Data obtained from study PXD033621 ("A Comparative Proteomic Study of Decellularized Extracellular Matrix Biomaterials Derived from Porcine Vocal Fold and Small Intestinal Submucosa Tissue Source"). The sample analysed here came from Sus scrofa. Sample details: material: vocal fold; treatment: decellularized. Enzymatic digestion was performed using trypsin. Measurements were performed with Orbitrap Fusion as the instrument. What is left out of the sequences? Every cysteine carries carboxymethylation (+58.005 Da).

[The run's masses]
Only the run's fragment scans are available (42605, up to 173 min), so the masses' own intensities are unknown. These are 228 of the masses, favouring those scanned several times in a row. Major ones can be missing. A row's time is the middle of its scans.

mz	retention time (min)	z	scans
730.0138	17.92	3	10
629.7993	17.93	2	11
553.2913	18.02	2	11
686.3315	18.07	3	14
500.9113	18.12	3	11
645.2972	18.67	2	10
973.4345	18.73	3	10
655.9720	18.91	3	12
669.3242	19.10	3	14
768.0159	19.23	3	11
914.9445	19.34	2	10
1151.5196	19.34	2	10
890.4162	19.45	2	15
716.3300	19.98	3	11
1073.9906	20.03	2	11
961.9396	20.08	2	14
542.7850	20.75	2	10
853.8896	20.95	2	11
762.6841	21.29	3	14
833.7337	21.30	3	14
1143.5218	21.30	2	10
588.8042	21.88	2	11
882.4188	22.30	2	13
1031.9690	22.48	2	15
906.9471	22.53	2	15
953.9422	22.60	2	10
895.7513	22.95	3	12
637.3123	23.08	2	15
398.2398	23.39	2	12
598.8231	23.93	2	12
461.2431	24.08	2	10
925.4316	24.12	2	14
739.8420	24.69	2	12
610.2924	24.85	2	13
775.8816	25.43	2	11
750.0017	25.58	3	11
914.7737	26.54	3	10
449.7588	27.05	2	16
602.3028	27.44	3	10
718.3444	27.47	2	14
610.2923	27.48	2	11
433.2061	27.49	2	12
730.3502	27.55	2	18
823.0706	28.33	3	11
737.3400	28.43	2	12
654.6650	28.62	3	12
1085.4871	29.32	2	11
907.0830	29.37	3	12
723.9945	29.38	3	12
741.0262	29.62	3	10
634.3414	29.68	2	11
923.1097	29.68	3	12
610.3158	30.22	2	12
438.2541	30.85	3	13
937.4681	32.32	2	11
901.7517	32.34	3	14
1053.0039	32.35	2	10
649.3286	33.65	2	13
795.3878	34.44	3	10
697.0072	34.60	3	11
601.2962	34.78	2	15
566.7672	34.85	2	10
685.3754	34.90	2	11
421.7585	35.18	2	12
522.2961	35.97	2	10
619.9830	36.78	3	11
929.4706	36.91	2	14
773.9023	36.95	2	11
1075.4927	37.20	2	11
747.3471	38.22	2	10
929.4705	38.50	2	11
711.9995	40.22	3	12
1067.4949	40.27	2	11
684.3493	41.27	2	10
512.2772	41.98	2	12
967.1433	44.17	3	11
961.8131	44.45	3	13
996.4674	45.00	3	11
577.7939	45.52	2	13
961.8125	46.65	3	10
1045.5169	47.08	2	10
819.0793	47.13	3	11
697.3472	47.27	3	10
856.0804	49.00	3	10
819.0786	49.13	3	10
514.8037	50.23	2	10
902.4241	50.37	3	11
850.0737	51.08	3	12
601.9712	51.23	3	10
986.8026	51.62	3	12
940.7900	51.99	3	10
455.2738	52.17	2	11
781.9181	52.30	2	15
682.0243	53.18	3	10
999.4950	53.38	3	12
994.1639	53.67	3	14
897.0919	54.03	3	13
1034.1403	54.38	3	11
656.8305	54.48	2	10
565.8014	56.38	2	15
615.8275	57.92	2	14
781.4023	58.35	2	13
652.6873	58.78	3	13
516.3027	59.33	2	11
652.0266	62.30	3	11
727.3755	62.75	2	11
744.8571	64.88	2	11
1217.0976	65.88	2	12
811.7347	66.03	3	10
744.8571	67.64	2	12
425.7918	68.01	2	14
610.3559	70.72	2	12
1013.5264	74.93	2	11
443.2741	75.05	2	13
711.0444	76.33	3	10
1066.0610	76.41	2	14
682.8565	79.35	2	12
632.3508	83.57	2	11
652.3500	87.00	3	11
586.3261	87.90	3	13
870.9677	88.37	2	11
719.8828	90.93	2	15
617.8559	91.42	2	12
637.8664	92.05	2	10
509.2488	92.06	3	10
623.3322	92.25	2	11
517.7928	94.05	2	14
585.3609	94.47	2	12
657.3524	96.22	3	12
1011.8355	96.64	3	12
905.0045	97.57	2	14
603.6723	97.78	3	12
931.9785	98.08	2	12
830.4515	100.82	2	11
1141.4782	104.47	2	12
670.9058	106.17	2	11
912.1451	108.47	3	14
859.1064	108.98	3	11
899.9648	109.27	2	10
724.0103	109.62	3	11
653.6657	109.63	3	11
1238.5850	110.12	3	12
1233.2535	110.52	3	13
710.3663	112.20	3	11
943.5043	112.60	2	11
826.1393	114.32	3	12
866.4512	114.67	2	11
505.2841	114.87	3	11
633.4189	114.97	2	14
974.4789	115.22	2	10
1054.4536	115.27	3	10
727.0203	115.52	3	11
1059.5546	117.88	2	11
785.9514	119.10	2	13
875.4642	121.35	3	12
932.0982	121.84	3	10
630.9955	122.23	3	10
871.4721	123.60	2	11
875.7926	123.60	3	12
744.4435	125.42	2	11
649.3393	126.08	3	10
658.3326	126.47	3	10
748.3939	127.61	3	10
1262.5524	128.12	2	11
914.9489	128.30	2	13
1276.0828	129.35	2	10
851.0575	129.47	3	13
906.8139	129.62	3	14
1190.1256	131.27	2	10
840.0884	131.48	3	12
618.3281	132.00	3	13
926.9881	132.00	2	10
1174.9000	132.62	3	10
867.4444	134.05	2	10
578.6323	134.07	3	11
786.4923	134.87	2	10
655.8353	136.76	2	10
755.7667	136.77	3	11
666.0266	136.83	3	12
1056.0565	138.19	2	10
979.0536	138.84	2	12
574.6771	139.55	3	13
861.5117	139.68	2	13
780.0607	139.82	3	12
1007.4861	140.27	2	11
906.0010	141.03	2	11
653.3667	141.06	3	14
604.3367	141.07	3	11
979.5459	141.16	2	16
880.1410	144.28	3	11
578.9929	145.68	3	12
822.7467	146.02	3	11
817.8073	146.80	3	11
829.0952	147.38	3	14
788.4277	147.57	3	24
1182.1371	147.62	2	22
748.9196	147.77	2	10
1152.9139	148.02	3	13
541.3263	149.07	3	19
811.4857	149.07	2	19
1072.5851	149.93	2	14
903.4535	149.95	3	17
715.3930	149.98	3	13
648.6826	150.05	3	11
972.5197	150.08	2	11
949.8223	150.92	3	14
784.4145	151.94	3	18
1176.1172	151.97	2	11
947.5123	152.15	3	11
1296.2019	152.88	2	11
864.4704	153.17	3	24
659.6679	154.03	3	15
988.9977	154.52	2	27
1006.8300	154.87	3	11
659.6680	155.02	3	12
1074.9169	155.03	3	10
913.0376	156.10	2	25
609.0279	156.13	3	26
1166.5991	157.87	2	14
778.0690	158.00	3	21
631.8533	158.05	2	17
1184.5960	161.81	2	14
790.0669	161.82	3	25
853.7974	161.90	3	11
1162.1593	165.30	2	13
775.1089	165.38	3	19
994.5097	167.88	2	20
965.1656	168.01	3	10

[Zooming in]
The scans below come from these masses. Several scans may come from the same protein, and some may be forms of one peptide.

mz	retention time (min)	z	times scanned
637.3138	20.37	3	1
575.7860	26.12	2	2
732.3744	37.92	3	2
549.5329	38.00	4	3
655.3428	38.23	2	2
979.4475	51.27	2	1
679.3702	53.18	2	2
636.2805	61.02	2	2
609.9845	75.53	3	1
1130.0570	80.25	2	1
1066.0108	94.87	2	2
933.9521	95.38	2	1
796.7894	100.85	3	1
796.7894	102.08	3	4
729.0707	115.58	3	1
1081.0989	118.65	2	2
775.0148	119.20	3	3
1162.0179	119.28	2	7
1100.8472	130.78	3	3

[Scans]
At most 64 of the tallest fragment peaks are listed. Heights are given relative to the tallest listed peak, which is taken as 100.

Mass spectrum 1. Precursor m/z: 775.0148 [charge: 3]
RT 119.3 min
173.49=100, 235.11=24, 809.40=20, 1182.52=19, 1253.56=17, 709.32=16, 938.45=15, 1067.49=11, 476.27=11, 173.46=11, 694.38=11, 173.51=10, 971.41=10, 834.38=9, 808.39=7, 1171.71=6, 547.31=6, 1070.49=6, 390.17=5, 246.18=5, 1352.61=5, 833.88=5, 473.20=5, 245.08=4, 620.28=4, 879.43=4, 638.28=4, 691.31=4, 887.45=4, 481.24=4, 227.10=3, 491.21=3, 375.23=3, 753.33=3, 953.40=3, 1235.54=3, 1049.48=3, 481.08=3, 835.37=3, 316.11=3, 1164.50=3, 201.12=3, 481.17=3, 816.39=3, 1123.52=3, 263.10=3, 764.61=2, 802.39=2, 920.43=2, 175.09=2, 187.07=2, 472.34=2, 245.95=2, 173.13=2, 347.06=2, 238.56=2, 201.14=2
Possible identities:
1. DFPEYTFAVADEEDFATEVK (0.99)
Marked peaks: 246.18 is y2; 375.23 is y3; 476.27 is y4; 547.31 is y5; 694.38 is y6; 809.40 is y7; 938.45 is y8; 1067.49 is y9; 1182.52 is y10; 1253.56 is y11; 1352.61 is y12; 263.10 is b2; 971.41 is b8; 1070.49 is b9; 920.43 is y8-18; 1049.48 is y9-18; 1164.50 is y10-18; 1235.54 is y11-18; 953.40 is b8-18; 1123.52 is b10-18; 235.11 is a2; 187.07 is internal AD; 227.10 is internal PE; 245.08 is internal DE; 316.11 is internal ADE; 390.17 is internal PEY; 491.21 is internal PEYT; 709.32 is internal PEYTFA

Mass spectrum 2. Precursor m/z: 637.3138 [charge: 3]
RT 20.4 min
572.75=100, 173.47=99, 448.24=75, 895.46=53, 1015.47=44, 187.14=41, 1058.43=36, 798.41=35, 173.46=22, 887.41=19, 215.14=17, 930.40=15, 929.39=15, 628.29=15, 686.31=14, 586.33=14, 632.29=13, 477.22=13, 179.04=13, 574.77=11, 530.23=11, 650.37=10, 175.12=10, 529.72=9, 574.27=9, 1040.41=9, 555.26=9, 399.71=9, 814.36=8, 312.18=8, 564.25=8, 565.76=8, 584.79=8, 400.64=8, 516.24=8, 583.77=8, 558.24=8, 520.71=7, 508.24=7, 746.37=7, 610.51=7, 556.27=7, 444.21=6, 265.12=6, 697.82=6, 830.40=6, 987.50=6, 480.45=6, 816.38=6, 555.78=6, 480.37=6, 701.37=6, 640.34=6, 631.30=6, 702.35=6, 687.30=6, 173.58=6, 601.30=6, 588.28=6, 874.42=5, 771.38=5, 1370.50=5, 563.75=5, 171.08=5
Possible identities:
1. GAGPGHPGAGGAQPPDSPAGVR (0.90)
Marked peaks: 175.12 is y1; 586.33 is y6; 701.37 is y7; 798.41 is y8; 399.71 is y8^2; 895.46 is y9; 448.24 is y9^2; 477.22 is b6; 574.27 is b7; 631.30 is b8; 816.38 is b11; 887.41 is b12; 444.21 is b12^2; 1015.47 is b13; 508.24 is b13^2; 697.82 is b17-17^2

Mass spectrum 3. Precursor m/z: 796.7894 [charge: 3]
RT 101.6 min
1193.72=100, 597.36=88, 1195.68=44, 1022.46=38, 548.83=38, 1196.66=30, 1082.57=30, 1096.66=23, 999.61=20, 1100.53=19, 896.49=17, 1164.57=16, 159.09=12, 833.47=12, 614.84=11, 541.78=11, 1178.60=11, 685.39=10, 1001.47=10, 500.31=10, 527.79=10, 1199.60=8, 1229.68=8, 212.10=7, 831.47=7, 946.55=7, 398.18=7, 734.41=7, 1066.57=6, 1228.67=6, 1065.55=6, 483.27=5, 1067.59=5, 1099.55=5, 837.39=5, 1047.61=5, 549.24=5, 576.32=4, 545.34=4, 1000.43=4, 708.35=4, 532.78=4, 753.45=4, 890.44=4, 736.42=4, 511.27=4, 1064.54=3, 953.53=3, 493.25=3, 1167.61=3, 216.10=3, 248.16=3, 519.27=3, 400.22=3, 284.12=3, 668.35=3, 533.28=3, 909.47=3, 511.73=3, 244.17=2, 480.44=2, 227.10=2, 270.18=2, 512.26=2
Possible identities:
1. VKEISQPNWIPPPEVTLVLTK (0.90)
Marked peaks: 248.16 is y2; 999.61 is y9; 500.31 is y9^2; 1096.66 is y10; 548.83 is y10^2; 1193.72 is y11; 597.36 is y11^2; 685.39 is b6; 896.49 is b8; 1082.57 is b9; 541.78 is b9^2; 532.78 is b9-18^2; 212.10 is internal PN; 216.10 is internal SQ; 227.10 is internal PE; 398.18 is internal PNW; 511.27 is internal PNWI; 159.09 is imm W

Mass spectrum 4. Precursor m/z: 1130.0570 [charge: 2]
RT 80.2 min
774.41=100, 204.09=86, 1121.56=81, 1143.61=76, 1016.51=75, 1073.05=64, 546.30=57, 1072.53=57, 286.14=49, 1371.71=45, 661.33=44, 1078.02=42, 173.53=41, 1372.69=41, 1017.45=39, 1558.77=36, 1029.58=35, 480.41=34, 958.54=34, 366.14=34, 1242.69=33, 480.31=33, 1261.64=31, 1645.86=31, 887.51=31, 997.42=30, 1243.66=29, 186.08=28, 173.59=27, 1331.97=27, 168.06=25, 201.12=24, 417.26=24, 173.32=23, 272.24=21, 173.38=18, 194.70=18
Possible identities:
1. DLGLSESGEEVNAAILDEGGRK (0.99)
Marked peaks: 417.26 is y4; 546.30 is y5; 661.33 is y6; 774.41 is y7; 887.51 is y8; 958.54 is y9; 1029.58 is y10; 1143.61 is y11; 1242.69 is y12; 1371.71 is y13; 1072.53 is y21^2; 286.14 is b3; 1017.45 is b10; 201.12 is a2; 1121.56 is precursor-17^2

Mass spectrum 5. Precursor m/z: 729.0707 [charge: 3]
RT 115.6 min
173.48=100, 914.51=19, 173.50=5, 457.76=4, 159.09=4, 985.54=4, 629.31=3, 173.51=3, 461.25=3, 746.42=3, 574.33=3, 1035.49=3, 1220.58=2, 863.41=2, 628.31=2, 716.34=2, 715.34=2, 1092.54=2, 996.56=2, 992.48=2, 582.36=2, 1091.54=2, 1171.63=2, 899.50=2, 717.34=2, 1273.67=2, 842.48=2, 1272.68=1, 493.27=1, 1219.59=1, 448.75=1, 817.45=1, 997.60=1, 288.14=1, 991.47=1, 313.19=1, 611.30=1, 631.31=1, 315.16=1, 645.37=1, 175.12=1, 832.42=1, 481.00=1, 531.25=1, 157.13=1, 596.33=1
Possible identities:
1. ALQSTISLVTWAPATALGTAGR (0.99)
Marked peaks: 175.12 is y1; 461.25 is y5; 574.33 is y6; 645.37 is y7; 746.42 is y8; 817.45 is y9; 914.51 is y10; 457.76 is y10^2; 985.54 is y11; 493.27 is y11^2; 1171.63 is y12; 1272.68 is y13; 313.19 is b3; 448.75 is y10-18^2; 596.33 is b6-18; 996.56 is b10-18; 157.13 is a2; 159.09 is imm W

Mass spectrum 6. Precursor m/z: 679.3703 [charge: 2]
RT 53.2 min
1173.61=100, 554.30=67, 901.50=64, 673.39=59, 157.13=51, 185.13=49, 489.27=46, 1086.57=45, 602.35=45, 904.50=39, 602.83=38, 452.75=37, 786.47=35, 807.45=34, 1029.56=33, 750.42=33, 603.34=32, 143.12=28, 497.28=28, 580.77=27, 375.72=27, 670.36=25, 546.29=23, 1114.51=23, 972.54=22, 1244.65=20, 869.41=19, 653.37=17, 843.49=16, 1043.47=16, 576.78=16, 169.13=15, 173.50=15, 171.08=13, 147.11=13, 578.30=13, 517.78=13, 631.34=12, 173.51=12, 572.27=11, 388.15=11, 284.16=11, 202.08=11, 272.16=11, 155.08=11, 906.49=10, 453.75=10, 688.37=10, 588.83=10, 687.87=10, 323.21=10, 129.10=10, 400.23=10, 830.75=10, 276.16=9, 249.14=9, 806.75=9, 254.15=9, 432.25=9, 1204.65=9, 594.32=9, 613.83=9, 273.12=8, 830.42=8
Possible identities:
1. LASGGADLALGGVEK (0.99)
Marked peaks: 147.11 is y1; 276.16 is y2; 432.25 is y4; 489.27 is y5; 602.35 is y6; 673.39 is y7; 786.47 is y8; 901.50 is y9; 972.54 is y10; 1029.56 is y11; 1173.61 is y13; 1244.65 is y14; 185.13 is b2; 272.16 is b3; 572.27 is b7; 129.10 is y1-18; 578.30 is y13-18^2; 613.83 is y14-18^2; 254.15 is b3-18; 157.13 is a2; 670.36 is precursor-18^2; 202.08 is internal SGG; 273.12 is internal ASGG

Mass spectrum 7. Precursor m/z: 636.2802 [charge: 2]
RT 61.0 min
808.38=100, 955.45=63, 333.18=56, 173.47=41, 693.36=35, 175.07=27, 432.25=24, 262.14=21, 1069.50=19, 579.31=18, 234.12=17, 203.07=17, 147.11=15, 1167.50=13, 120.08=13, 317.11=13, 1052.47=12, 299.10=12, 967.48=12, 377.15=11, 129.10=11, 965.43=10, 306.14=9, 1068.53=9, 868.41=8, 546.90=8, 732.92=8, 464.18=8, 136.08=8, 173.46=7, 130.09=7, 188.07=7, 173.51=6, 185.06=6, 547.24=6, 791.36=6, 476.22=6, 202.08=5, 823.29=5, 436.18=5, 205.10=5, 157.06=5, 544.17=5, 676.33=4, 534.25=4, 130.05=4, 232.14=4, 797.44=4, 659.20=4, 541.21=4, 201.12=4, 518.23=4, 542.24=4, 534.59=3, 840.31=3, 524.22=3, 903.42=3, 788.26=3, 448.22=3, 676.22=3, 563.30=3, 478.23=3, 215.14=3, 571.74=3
Possible identities:
1. DSNFDNFVADK (0.99)
Marked peaks: 147.11 is y1; 262.14 is y2; 333.18 is y3; 432.25 is y4; 579.31 is y5; 693.36 is y6; 808.38 is y7; 955.45 is y8; 478.23 is y8^2; 1069.50 is y9; 203.07 is b2; 317.11 is b3; 464.18 is b4; 129.10 is y1-18; 130.09 is y1-17; 676.33 is y6-17; 791.36 is y7-17; 1052.47 is y9-17; 185.06 is b2-18; 299.10 is b3-18; 676.22 is b6-17; 823.29 is b7-17; 175.07 is a2; 436.18 is a4; 202.08 is internal SN; 377.15 is internal NFD; 476.22 is internal DNFV; 524.22 is internal FDNF; 120.08 is imm F

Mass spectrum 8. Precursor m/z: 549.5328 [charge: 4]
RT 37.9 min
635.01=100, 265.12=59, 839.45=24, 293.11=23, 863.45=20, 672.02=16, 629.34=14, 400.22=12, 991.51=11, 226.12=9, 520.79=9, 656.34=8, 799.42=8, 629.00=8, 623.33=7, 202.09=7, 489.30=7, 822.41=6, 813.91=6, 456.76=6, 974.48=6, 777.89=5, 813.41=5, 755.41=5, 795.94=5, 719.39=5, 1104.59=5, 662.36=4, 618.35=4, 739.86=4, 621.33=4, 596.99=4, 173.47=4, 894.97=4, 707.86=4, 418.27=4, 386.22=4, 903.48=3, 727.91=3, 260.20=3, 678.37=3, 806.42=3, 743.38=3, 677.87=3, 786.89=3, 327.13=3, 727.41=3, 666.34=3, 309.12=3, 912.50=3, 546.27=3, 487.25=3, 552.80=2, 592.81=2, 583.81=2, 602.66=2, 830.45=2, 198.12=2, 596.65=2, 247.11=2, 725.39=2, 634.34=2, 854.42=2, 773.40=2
Possible identities:
1. YEPQSHVLHIQGSTEASAIK (0.99)
Marked peaks: 260.20 is y2; 418.27 is y4; 489.30 is y5; 618.35 is y6; 719.39 is y7; 806.42 is y8; 863.45 is y9; 991.51 is y10; 1104.59 is y11; 552.80 is y11^2; 621.33 is y12^2; 677.87 is y13^2; 727.41 is y14^2; 795.94 is y15^2; 839.45 is y16^2; 903.48 is y17^2; 602.66 is y17^3; 635.01 is y18^3; 293.11 is b2; 546.27 is b9^2; 974.48 is y10-17; 487.25 is y10-18^2; 830.45 is y16-18^2; 894.97 is y17-17^2; 265.12 is a2; 198.12 is internal PQ-28; 226.12 is internal PQ; 662.36 is internal PQSHVL; 678.37 is y13^2 iso1; 727.91 is y14^2 iso1

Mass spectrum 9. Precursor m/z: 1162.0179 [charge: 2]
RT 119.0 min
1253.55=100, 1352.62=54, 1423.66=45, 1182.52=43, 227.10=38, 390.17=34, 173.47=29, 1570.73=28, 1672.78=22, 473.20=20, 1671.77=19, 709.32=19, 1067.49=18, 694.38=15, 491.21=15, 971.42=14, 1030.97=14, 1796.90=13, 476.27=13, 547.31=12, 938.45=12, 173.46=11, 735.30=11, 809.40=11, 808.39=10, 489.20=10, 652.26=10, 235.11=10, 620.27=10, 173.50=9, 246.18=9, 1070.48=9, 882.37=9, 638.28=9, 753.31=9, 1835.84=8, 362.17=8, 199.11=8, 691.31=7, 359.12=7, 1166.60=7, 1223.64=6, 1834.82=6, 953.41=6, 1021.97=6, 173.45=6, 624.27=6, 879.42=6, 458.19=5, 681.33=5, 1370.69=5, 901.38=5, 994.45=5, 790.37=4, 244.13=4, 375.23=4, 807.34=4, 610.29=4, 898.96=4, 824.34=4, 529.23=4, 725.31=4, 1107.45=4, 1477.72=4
Same neutral mass as scan 1, at another charge and at about the same time. The peaks in common include scan 1's y5, y6, y7, y8, y9, y10, y11 and y12.
Possible identities:
1. DFPEYTFAVADEEDFATEVK (0.99)
Marked peaks: 246.18 is y2; 375.23 is y3; 476.27 is y4; 547.31 is y5; 694.38 is y6; 809.40 is y7; 938.45 is y8; 1067.49 is y9; 1182.52 is y10; 1253.55 is y11; 1352.62 is y12; 1423.66 is y13; 1570.73 is y14; 1671.77 is y15; 1834.82 is y16; 1030.97 is y18^2; 489.20 is b4; 652.26 is b5; 753.31 is b6; 971.42 is b8; 1070.48 is b9; 1021.97 is y18-18^2; 735.30 is b6-18; 882.37 is b7-18; 953.41 is b8-18; 235.11 is a2; 624.27 is a5; 725.31 is a6; 199.11 is internal PE-28; 227.10 is internal PE; 390.17 is internal PEY; 491.21 is internal PEYT; 638.28 is internal PEYTF; 709.32 is internal PEYTFA; 1672.78 is y15 iso1; 1835.84 is y16 iso1

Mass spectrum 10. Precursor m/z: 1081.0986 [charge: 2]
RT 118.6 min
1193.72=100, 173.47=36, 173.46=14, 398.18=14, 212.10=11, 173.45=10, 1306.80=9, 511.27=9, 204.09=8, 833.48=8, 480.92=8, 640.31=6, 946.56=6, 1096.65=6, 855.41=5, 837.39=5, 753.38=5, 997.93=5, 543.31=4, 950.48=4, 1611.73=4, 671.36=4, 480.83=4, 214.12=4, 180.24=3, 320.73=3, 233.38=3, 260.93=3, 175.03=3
Relative to scan 3, the neutral mass is about 227.16 Da lighter. Shared peaks include that scan's y10 and y11. Moved by the same mass: that scan's b9 to 855.41 (b7 here).
Possible identities:
1. EISQPNWIPPPEVTLVLTK (0.60)
Marked peaks: 1096.65 is y10; 1193.72 is y11; 1306.80 is y12; 855.41 is b7; 837.39 is b7-18; 950.48 is b8-18; 212.10 is internal PN; 398.18 is internal PNW; 511.27 is internal PNWI

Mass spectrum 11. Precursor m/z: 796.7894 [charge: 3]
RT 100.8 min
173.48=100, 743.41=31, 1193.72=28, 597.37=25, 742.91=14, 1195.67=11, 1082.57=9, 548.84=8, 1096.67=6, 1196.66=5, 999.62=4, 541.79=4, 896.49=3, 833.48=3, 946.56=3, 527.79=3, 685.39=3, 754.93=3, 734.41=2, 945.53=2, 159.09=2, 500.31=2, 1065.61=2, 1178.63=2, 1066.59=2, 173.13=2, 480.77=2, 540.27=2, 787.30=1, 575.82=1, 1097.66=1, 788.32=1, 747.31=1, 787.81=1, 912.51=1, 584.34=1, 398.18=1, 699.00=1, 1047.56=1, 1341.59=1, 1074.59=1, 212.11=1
Same precursor as scan 3. The peaks in common include scan 3's b9, b9^2, y9, y9^2, y10, y10^2, y11 and y11^2.
Possible identities:
1. VKEISQPNWIPPPEVTLVLTK (0.90)
Marked peaks: 999.62 is y9; 500.31 is y9^2; 1096.67 is y10; 548.84 is y10^2; 1193.72 is y11; 597.37 is y11^2; 685.39 is b6; 896.49 is b8; 1082.57 is b9; 541.79 is b9^2; 1178.63 is b10-17; 398.18 is internal PNW; 159.09 is imm W

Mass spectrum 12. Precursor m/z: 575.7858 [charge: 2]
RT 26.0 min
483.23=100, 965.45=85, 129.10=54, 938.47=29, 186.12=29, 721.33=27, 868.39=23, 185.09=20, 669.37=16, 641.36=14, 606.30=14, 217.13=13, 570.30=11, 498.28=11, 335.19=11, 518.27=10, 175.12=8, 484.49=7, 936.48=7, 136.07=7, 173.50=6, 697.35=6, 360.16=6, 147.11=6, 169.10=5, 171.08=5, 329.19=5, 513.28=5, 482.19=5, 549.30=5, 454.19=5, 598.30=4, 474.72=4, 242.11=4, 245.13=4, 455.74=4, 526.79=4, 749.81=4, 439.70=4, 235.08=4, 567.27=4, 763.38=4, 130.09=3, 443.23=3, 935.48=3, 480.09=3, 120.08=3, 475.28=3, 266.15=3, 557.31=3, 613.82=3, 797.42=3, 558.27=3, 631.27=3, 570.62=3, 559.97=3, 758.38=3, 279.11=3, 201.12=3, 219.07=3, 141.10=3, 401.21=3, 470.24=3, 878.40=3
Possible identities:
1. GKPFDYNGPR (0.99)
Marked peaks: 175.12 is y1; 329.19 is y3; 606.30 is y5; 721.33 is y6; 868.39 is y7; 965.45 is y8; 483.23 is y8^2; 186.12 is b2; 474.72 is y8-17^2; 169.10 is b2-17; 266.15 is b3-17; 567.27 is precursor-17^2; 217.13 is internal PF-28; 245.13 is internal PF; 360.16 is internal PFD; 120.08 is imm F; 136.07 is imm Y

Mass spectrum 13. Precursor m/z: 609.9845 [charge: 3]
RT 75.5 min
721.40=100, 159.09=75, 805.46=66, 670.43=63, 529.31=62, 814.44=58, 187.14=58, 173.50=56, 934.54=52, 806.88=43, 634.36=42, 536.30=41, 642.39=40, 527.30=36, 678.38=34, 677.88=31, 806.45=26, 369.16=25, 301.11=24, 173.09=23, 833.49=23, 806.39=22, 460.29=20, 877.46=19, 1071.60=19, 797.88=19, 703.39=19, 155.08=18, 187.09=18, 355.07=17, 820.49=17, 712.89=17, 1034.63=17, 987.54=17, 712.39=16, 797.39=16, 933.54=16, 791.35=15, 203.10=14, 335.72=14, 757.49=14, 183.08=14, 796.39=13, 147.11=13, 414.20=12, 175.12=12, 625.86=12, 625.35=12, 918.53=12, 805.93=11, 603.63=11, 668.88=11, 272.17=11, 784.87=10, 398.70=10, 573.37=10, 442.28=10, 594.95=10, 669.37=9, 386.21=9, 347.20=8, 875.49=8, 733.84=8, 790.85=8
Possible identities:
1. EAWSSPVHTYPLLATR (0.99)
Marked peaks: 175.12 is y1; 347.20 is y3; 460.29 is y4; 573.37 is y5; 670.43 is y6; 335.72 is y6^2; 833.49 is y7; 934.54 is y8; 1071.60 is y9; 536.30 is y9^2; 634.36 is y11^2; 677.88 is y12^2; 721.40 is y13^2; 814.44 is y14^2; 442.28 is y4-18; 527.30 is y9-18^2; 625.35 is y11-18^2; 668.88 is y12-18^2; 669.37 is y12-17^2; 712.39 is y13-18^2; 712.89 is y13-17^2; 805.93 is y14-17^2; 183.08 is b2-18; 369.16 is b3-18; 173.09 is a2; 159.09 is imm W; 625.86 is y11-18^2 iso1; 678.38 is y12^2 iso1
Looks chimeric with: DANLYISGLPR (2+), giving 272.17 is y2; 301.11 is b3; 414.20 is b4; 529.31 is y5; 642.39 is y6; 805.46 is y7

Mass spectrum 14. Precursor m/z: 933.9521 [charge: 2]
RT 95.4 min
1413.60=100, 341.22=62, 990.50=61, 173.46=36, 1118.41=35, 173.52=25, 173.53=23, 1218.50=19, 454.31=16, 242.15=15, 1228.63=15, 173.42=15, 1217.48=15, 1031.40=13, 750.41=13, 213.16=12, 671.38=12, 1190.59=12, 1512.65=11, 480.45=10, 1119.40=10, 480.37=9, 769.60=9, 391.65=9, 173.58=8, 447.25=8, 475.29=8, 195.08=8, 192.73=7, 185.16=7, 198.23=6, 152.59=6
Possible identities:
1. VLQLPVVSGTCECFQK (0.90)
Marked peaks: 1031.40 is y8; 1118.41 is y9; 1217.48 is y10; 1413.60 is y12; 213.16 is b2; 341.22 is b3; 454.31 is b4; 185.16 is a2; 242.15 is internal LQ

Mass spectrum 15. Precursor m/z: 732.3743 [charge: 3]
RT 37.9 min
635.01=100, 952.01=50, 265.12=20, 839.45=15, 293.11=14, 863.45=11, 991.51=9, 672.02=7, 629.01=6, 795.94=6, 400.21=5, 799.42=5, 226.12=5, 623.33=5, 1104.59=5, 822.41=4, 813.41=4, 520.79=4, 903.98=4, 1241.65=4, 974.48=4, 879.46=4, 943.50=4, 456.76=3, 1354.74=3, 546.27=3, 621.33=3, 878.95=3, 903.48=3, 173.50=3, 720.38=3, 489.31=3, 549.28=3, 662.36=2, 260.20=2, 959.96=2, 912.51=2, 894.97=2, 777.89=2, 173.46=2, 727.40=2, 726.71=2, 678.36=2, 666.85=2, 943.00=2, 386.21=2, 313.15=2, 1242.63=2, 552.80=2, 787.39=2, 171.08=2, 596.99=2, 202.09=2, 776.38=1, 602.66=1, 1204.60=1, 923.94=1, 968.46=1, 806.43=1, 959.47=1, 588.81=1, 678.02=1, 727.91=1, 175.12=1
Same neutral mass as scan 8, in a different charge state and at about the same time. Shared peaks include that scan's y11^2, y12^2, y14^2, y15^2, y16^2, y17^2, y17^3 and y18^3.
Possible identities:
1. YEPQSHVLHIQGSTEASAIK (0.99)
Marked peaks: 260.20 is y2; 489.31 is y5; 806.43 is y8; 863.45 is y9; 991.51 is y10; 1104.59 is y11; 552.80 is y11^2; 1241.65 is y12; 621.33 is y12^2; 1354.74 is y13; 727.40 is y14^2; 795.94 is y15^2; 839.45 is y16^2; 903.48 is y17^2; 602.66 is y17^3; 952.01 is y18^2; 635.01 is y18^3; 678.02 is y19^3; 293.11 is b2; 546.27 is b9^2; 1204.60 is b10; 666.85 is b11^2; 968.46 is b18^2; 974.48 is y10-17; 894.97 is y17-17^2; 943.00 is y18-18^2; 943.50 is y18-17^2; 923.94 is b17-18^2; 959.47 is b18-18^2; 959.96 is b18-17^2; 265.12 is a2; 726.71 is precursor-17^3; 226.12 is internal PQ; 313.15 is internal PQS; 662.36 is internal PQSHVL; 903.98 is y17^2 iso1

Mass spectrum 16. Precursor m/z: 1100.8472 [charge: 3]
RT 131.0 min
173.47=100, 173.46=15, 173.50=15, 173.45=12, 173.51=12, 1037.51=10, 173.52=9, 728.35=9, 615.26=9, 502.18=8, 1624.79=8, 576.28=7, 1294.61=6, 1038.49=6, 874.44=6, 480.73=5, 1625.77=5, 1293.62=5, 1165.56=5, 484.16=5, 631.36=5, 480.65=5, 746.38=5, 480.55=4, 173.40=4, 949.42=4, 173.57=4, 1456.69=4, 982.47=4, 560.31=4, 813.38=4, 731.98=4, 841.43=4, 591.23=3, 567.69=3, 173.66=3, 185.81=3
Possible identities:
1. DGDDVIIIGVFNSESDPAYQQYQDAANSLR (0.90)
Marked peaks: 560.31 is y5; 631.36 is y6; 746.38 is y7; 874.44 is y8; 1037.51 is y9; 1165.56 is y10; 1293.62 is y11; 1456.69 is y12; 1624.79 is y14; 502.18 is b5; 615.26 is b6; 728.35 is b7; 841.43 is b8; 484.16 is b5-18; 1294.61 is y11 iso1

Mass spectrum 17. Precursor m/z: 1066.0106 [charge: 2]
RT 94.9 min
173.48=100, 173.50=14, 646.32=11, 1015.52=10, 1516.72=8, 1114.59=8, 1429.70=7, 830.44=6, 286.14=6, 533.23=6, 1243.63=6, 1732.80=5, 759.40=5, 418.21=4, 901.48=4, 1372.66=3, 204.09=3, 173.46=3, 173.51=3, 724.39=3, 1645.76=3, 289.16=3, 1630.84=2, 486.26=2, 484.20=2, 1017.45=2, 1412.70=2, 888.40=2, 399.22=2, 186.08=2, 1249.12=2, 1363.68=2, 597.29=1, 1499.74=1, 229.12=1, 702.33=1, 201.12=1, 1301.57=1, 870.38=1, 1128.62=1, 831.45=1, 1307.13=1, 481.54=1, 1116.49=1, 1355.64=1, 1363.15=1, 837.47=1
Compared with scan 4, the neutral mass is about 128.09 Da lighter. The peaks in common include that scan's b3 and b10. Shifted by that mass: scan 4's y4 to 289.16 (y3 here), y5 to 418.21 (y4 here), y6 to 533.23 (y5 here), y7 to 646.32 (y6 here), y8 to 759.40 (y7 here).
Possible identities:
1. DLGLSESGEEVNAAILDEGGR (0.99)
Marked peaks: 289.16 is y3; 418.21 is y4; 533.23 is y5; 646.32 is y6; 759.40 is y7; 830.44 is y8; 901.48 is y9; 1015.52 is y10; 1114.59 is y11; 1243.63 is y12; 1372.66 is y13; 1429.70 is y14; 1516.72 is y15; 1645.76 is y16; 1732.80 is y17; 229.12 is b2; 286.14 is b3; 399.22 is b4; 486.26 is b5; 702.33 is b7; 888.40 is b9; 1017.45 is b10; 1116.49 is b11; 1355.64 is y13-17; 597.29 is b6-18; 870.38 is b9-18; 201.12 is a2

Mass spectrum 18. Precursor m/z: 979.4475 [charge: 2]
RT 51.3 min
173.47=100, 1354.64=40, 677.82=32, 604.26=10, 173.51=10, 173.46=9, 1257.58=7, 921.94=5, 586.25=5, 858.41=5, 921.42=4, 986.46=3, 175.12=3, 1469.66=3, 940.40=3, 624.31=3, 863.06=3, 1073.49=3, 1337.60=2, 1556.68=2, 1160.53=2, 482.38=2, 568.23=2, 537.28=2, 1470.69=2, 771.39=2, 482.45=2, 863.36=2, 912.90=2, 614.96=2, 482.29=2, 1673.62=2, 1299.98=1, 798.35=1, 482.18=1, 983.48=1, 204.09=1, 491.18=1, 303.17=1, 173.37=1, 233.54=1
Possible identities:
1. LGGSSSDPPSSQSFSSFQR (0.99)
Marked peaks: 175.12 is y1; 303.17 is y2; 537.28 is y4; 624.31 is y5; 771.39 is y6; 858.41 is y7; 986.46 is y8; 1073.49 is y9; 1160.53 is y10; 1257.58 is y11; 1354.64 is y12; 677.82 is y12^2; 1469.66 is y13; 1556.68 is y14; 604.26 is b7; 798.35 is b9; 1337.60 is y12-17; 586.25 is b7-18

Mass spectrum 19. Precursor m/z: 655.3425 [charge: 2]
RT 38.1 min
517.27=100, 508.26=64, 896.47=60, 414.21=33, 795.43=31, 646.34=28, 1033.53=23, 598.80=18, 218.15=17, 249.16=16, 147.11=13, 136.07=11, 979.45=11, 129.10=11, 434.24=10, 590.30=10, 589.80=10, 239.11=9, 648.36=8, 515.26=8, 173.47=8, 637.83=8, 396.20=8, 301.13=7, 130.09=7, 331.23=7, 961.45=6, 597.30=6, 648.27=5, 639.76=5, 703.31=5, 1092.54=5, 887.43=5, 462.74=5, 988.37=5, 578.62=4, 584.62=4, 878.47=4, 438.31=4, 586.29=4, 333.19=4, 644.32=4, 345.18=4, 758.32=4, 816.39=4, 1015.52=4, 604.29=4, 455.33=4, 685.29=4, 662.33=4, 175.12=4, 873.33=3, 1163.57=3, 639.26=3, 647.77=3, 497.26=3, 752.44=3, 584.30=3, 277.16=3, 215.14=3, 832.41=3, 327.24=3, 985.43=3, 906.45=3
Possible identities:
1. LYHTFSTEIAK (0.99)
Marked peaks: 147.11 is y1; 218.15 is y2; 331.23 is y3; 648.36 is y6; 795.43 is y7; 896.47 is y8; 1033.53 is y9; 517.27 is y9^2; 598.80 is y10^2; 277.16 is b2; 414.21 is b3; 515.26 is b4; 662.33 is b5; 979.45 is b8; 1092.54 is b9; 1163.57 is b10; 129.10 is y1-18; 130.09 is y1-17; 878.47 is y8-18; 1015.52 is y9-18; 508.26 is y9-18^2; 589.80 is y10-18^2; 396.20 is b3-18; 497.26 is b4-18; 644.32 is b5-18; 832.41 is b7-18; 961.45 is b8-18; 249.16 is a2; 646.34 is precursor-18^2; 239.11 is internal HT; 301.13 is internal YH; 136.07 is imm Y; 590.30 is y10-18^2 iso1

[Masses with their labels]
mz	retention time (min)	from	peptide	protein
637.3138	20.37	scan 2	GAGPGHPGAGGAQPPDSPAGVR	Beta-1-syntrophin (A0A4X1T530)
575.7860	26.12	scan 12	GKPFDYNGPR	Protein disulfide-isomerase (A0A8D0U721)
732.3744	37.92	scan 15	YEPQSHVLHIQGSTEASAIK	Protein disulfide-isomerase (A0A8D0U721)
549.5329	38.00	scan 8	YEPQSHVLHIQGSTEASAIK	Protein disulfide-isomerase (A0A8D0U721)
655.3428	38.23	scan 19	LYHTFSTEIAK	Protein disulfide-isomerase (A0A8D0U721)
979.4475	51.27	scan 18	LGGSSSDPPSSQSFSSFQR	Beta-1-syntrophin (A0A4X1T530)
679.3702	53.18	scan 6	LASGGADLALGGVEK	Perilipin 1 (A0A8D1AJ44)
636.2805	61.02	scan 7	DSNFDNFVADK	Protein disulfide-isomerase (A0A8D0U721)
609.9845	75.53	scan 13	EAWSSPVHTYPLLATR	Beta-1-syntrophin (A0A4X1T530)
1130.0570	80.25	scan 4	DLGLSESGEEVNAAILDEGGRK	Protein disulfide-isomerase (A0A8D0U721)
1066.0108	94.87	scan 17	DLGLSESGEEVNAAILDEGGR	Protein disulfide-isomerase (A0A8D0U721)
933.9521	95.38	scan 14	VLQLPVVSGTCECFQK	Perilipin 1 (A0A8D1AJ44)
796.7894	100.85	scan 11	VKEISQPNWIPPPEVTLVLTK	Protein disulfide-isomerase (A0A8D0U721)
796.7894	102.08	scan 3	VKEISQPNWIPPPEVTLVLTK	Protein disulfide-isomerase (A0A8D0U721)
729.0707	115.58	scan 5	ALQSTISLVTWAPATALGTAGR	Perilipin 1 (A0A8D1AJ44)
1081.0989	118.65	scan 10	EISQPNWIPPPEVTLVLTK (uncertain)	Protein disulfide-isomerase (A0A8D0U721), if the peptide is right
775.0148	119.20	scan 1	DFPEYTFAVADEEDFATEVK	Protein disulfide-isomerase (A0A8D0U721)
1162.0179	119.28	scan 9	DFPEYTFAVADEEDFATEVK	Protein disulfide-isomerase (A0A8D0U721)
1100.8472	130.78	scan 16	DGDDVIIIGVFNSESDPAYQQYQDAANSLR	Protein disulfide-isomerase (A0A8D0U721)

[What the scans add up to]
- Scans 1, 3, 4, 7, 8, 9, 11, 12, 15, 16, 17 and 19: 9 peptides of Protein disulfide-isomerase (A0A8D0U721). These scans cover residues 115-125, 210-230, 307-316, 348-377, 382-392, 413-432 and 490-531 of its 691 residues. Scan 10 may belong here too.
- Scans 2, 13 and 18: 3 peptides of Beta-1-syntrophin (A0A4X1T530). These scans cover residues 74-95, 225-243 and 368-383 of its 542 residues.
- Scans 5, 6 and 14: 3 peptides of Perilipin 1 (A0A8D1AJ44). These scans cover residues 24-39, 172-186 and 342-363 of its 574 residues.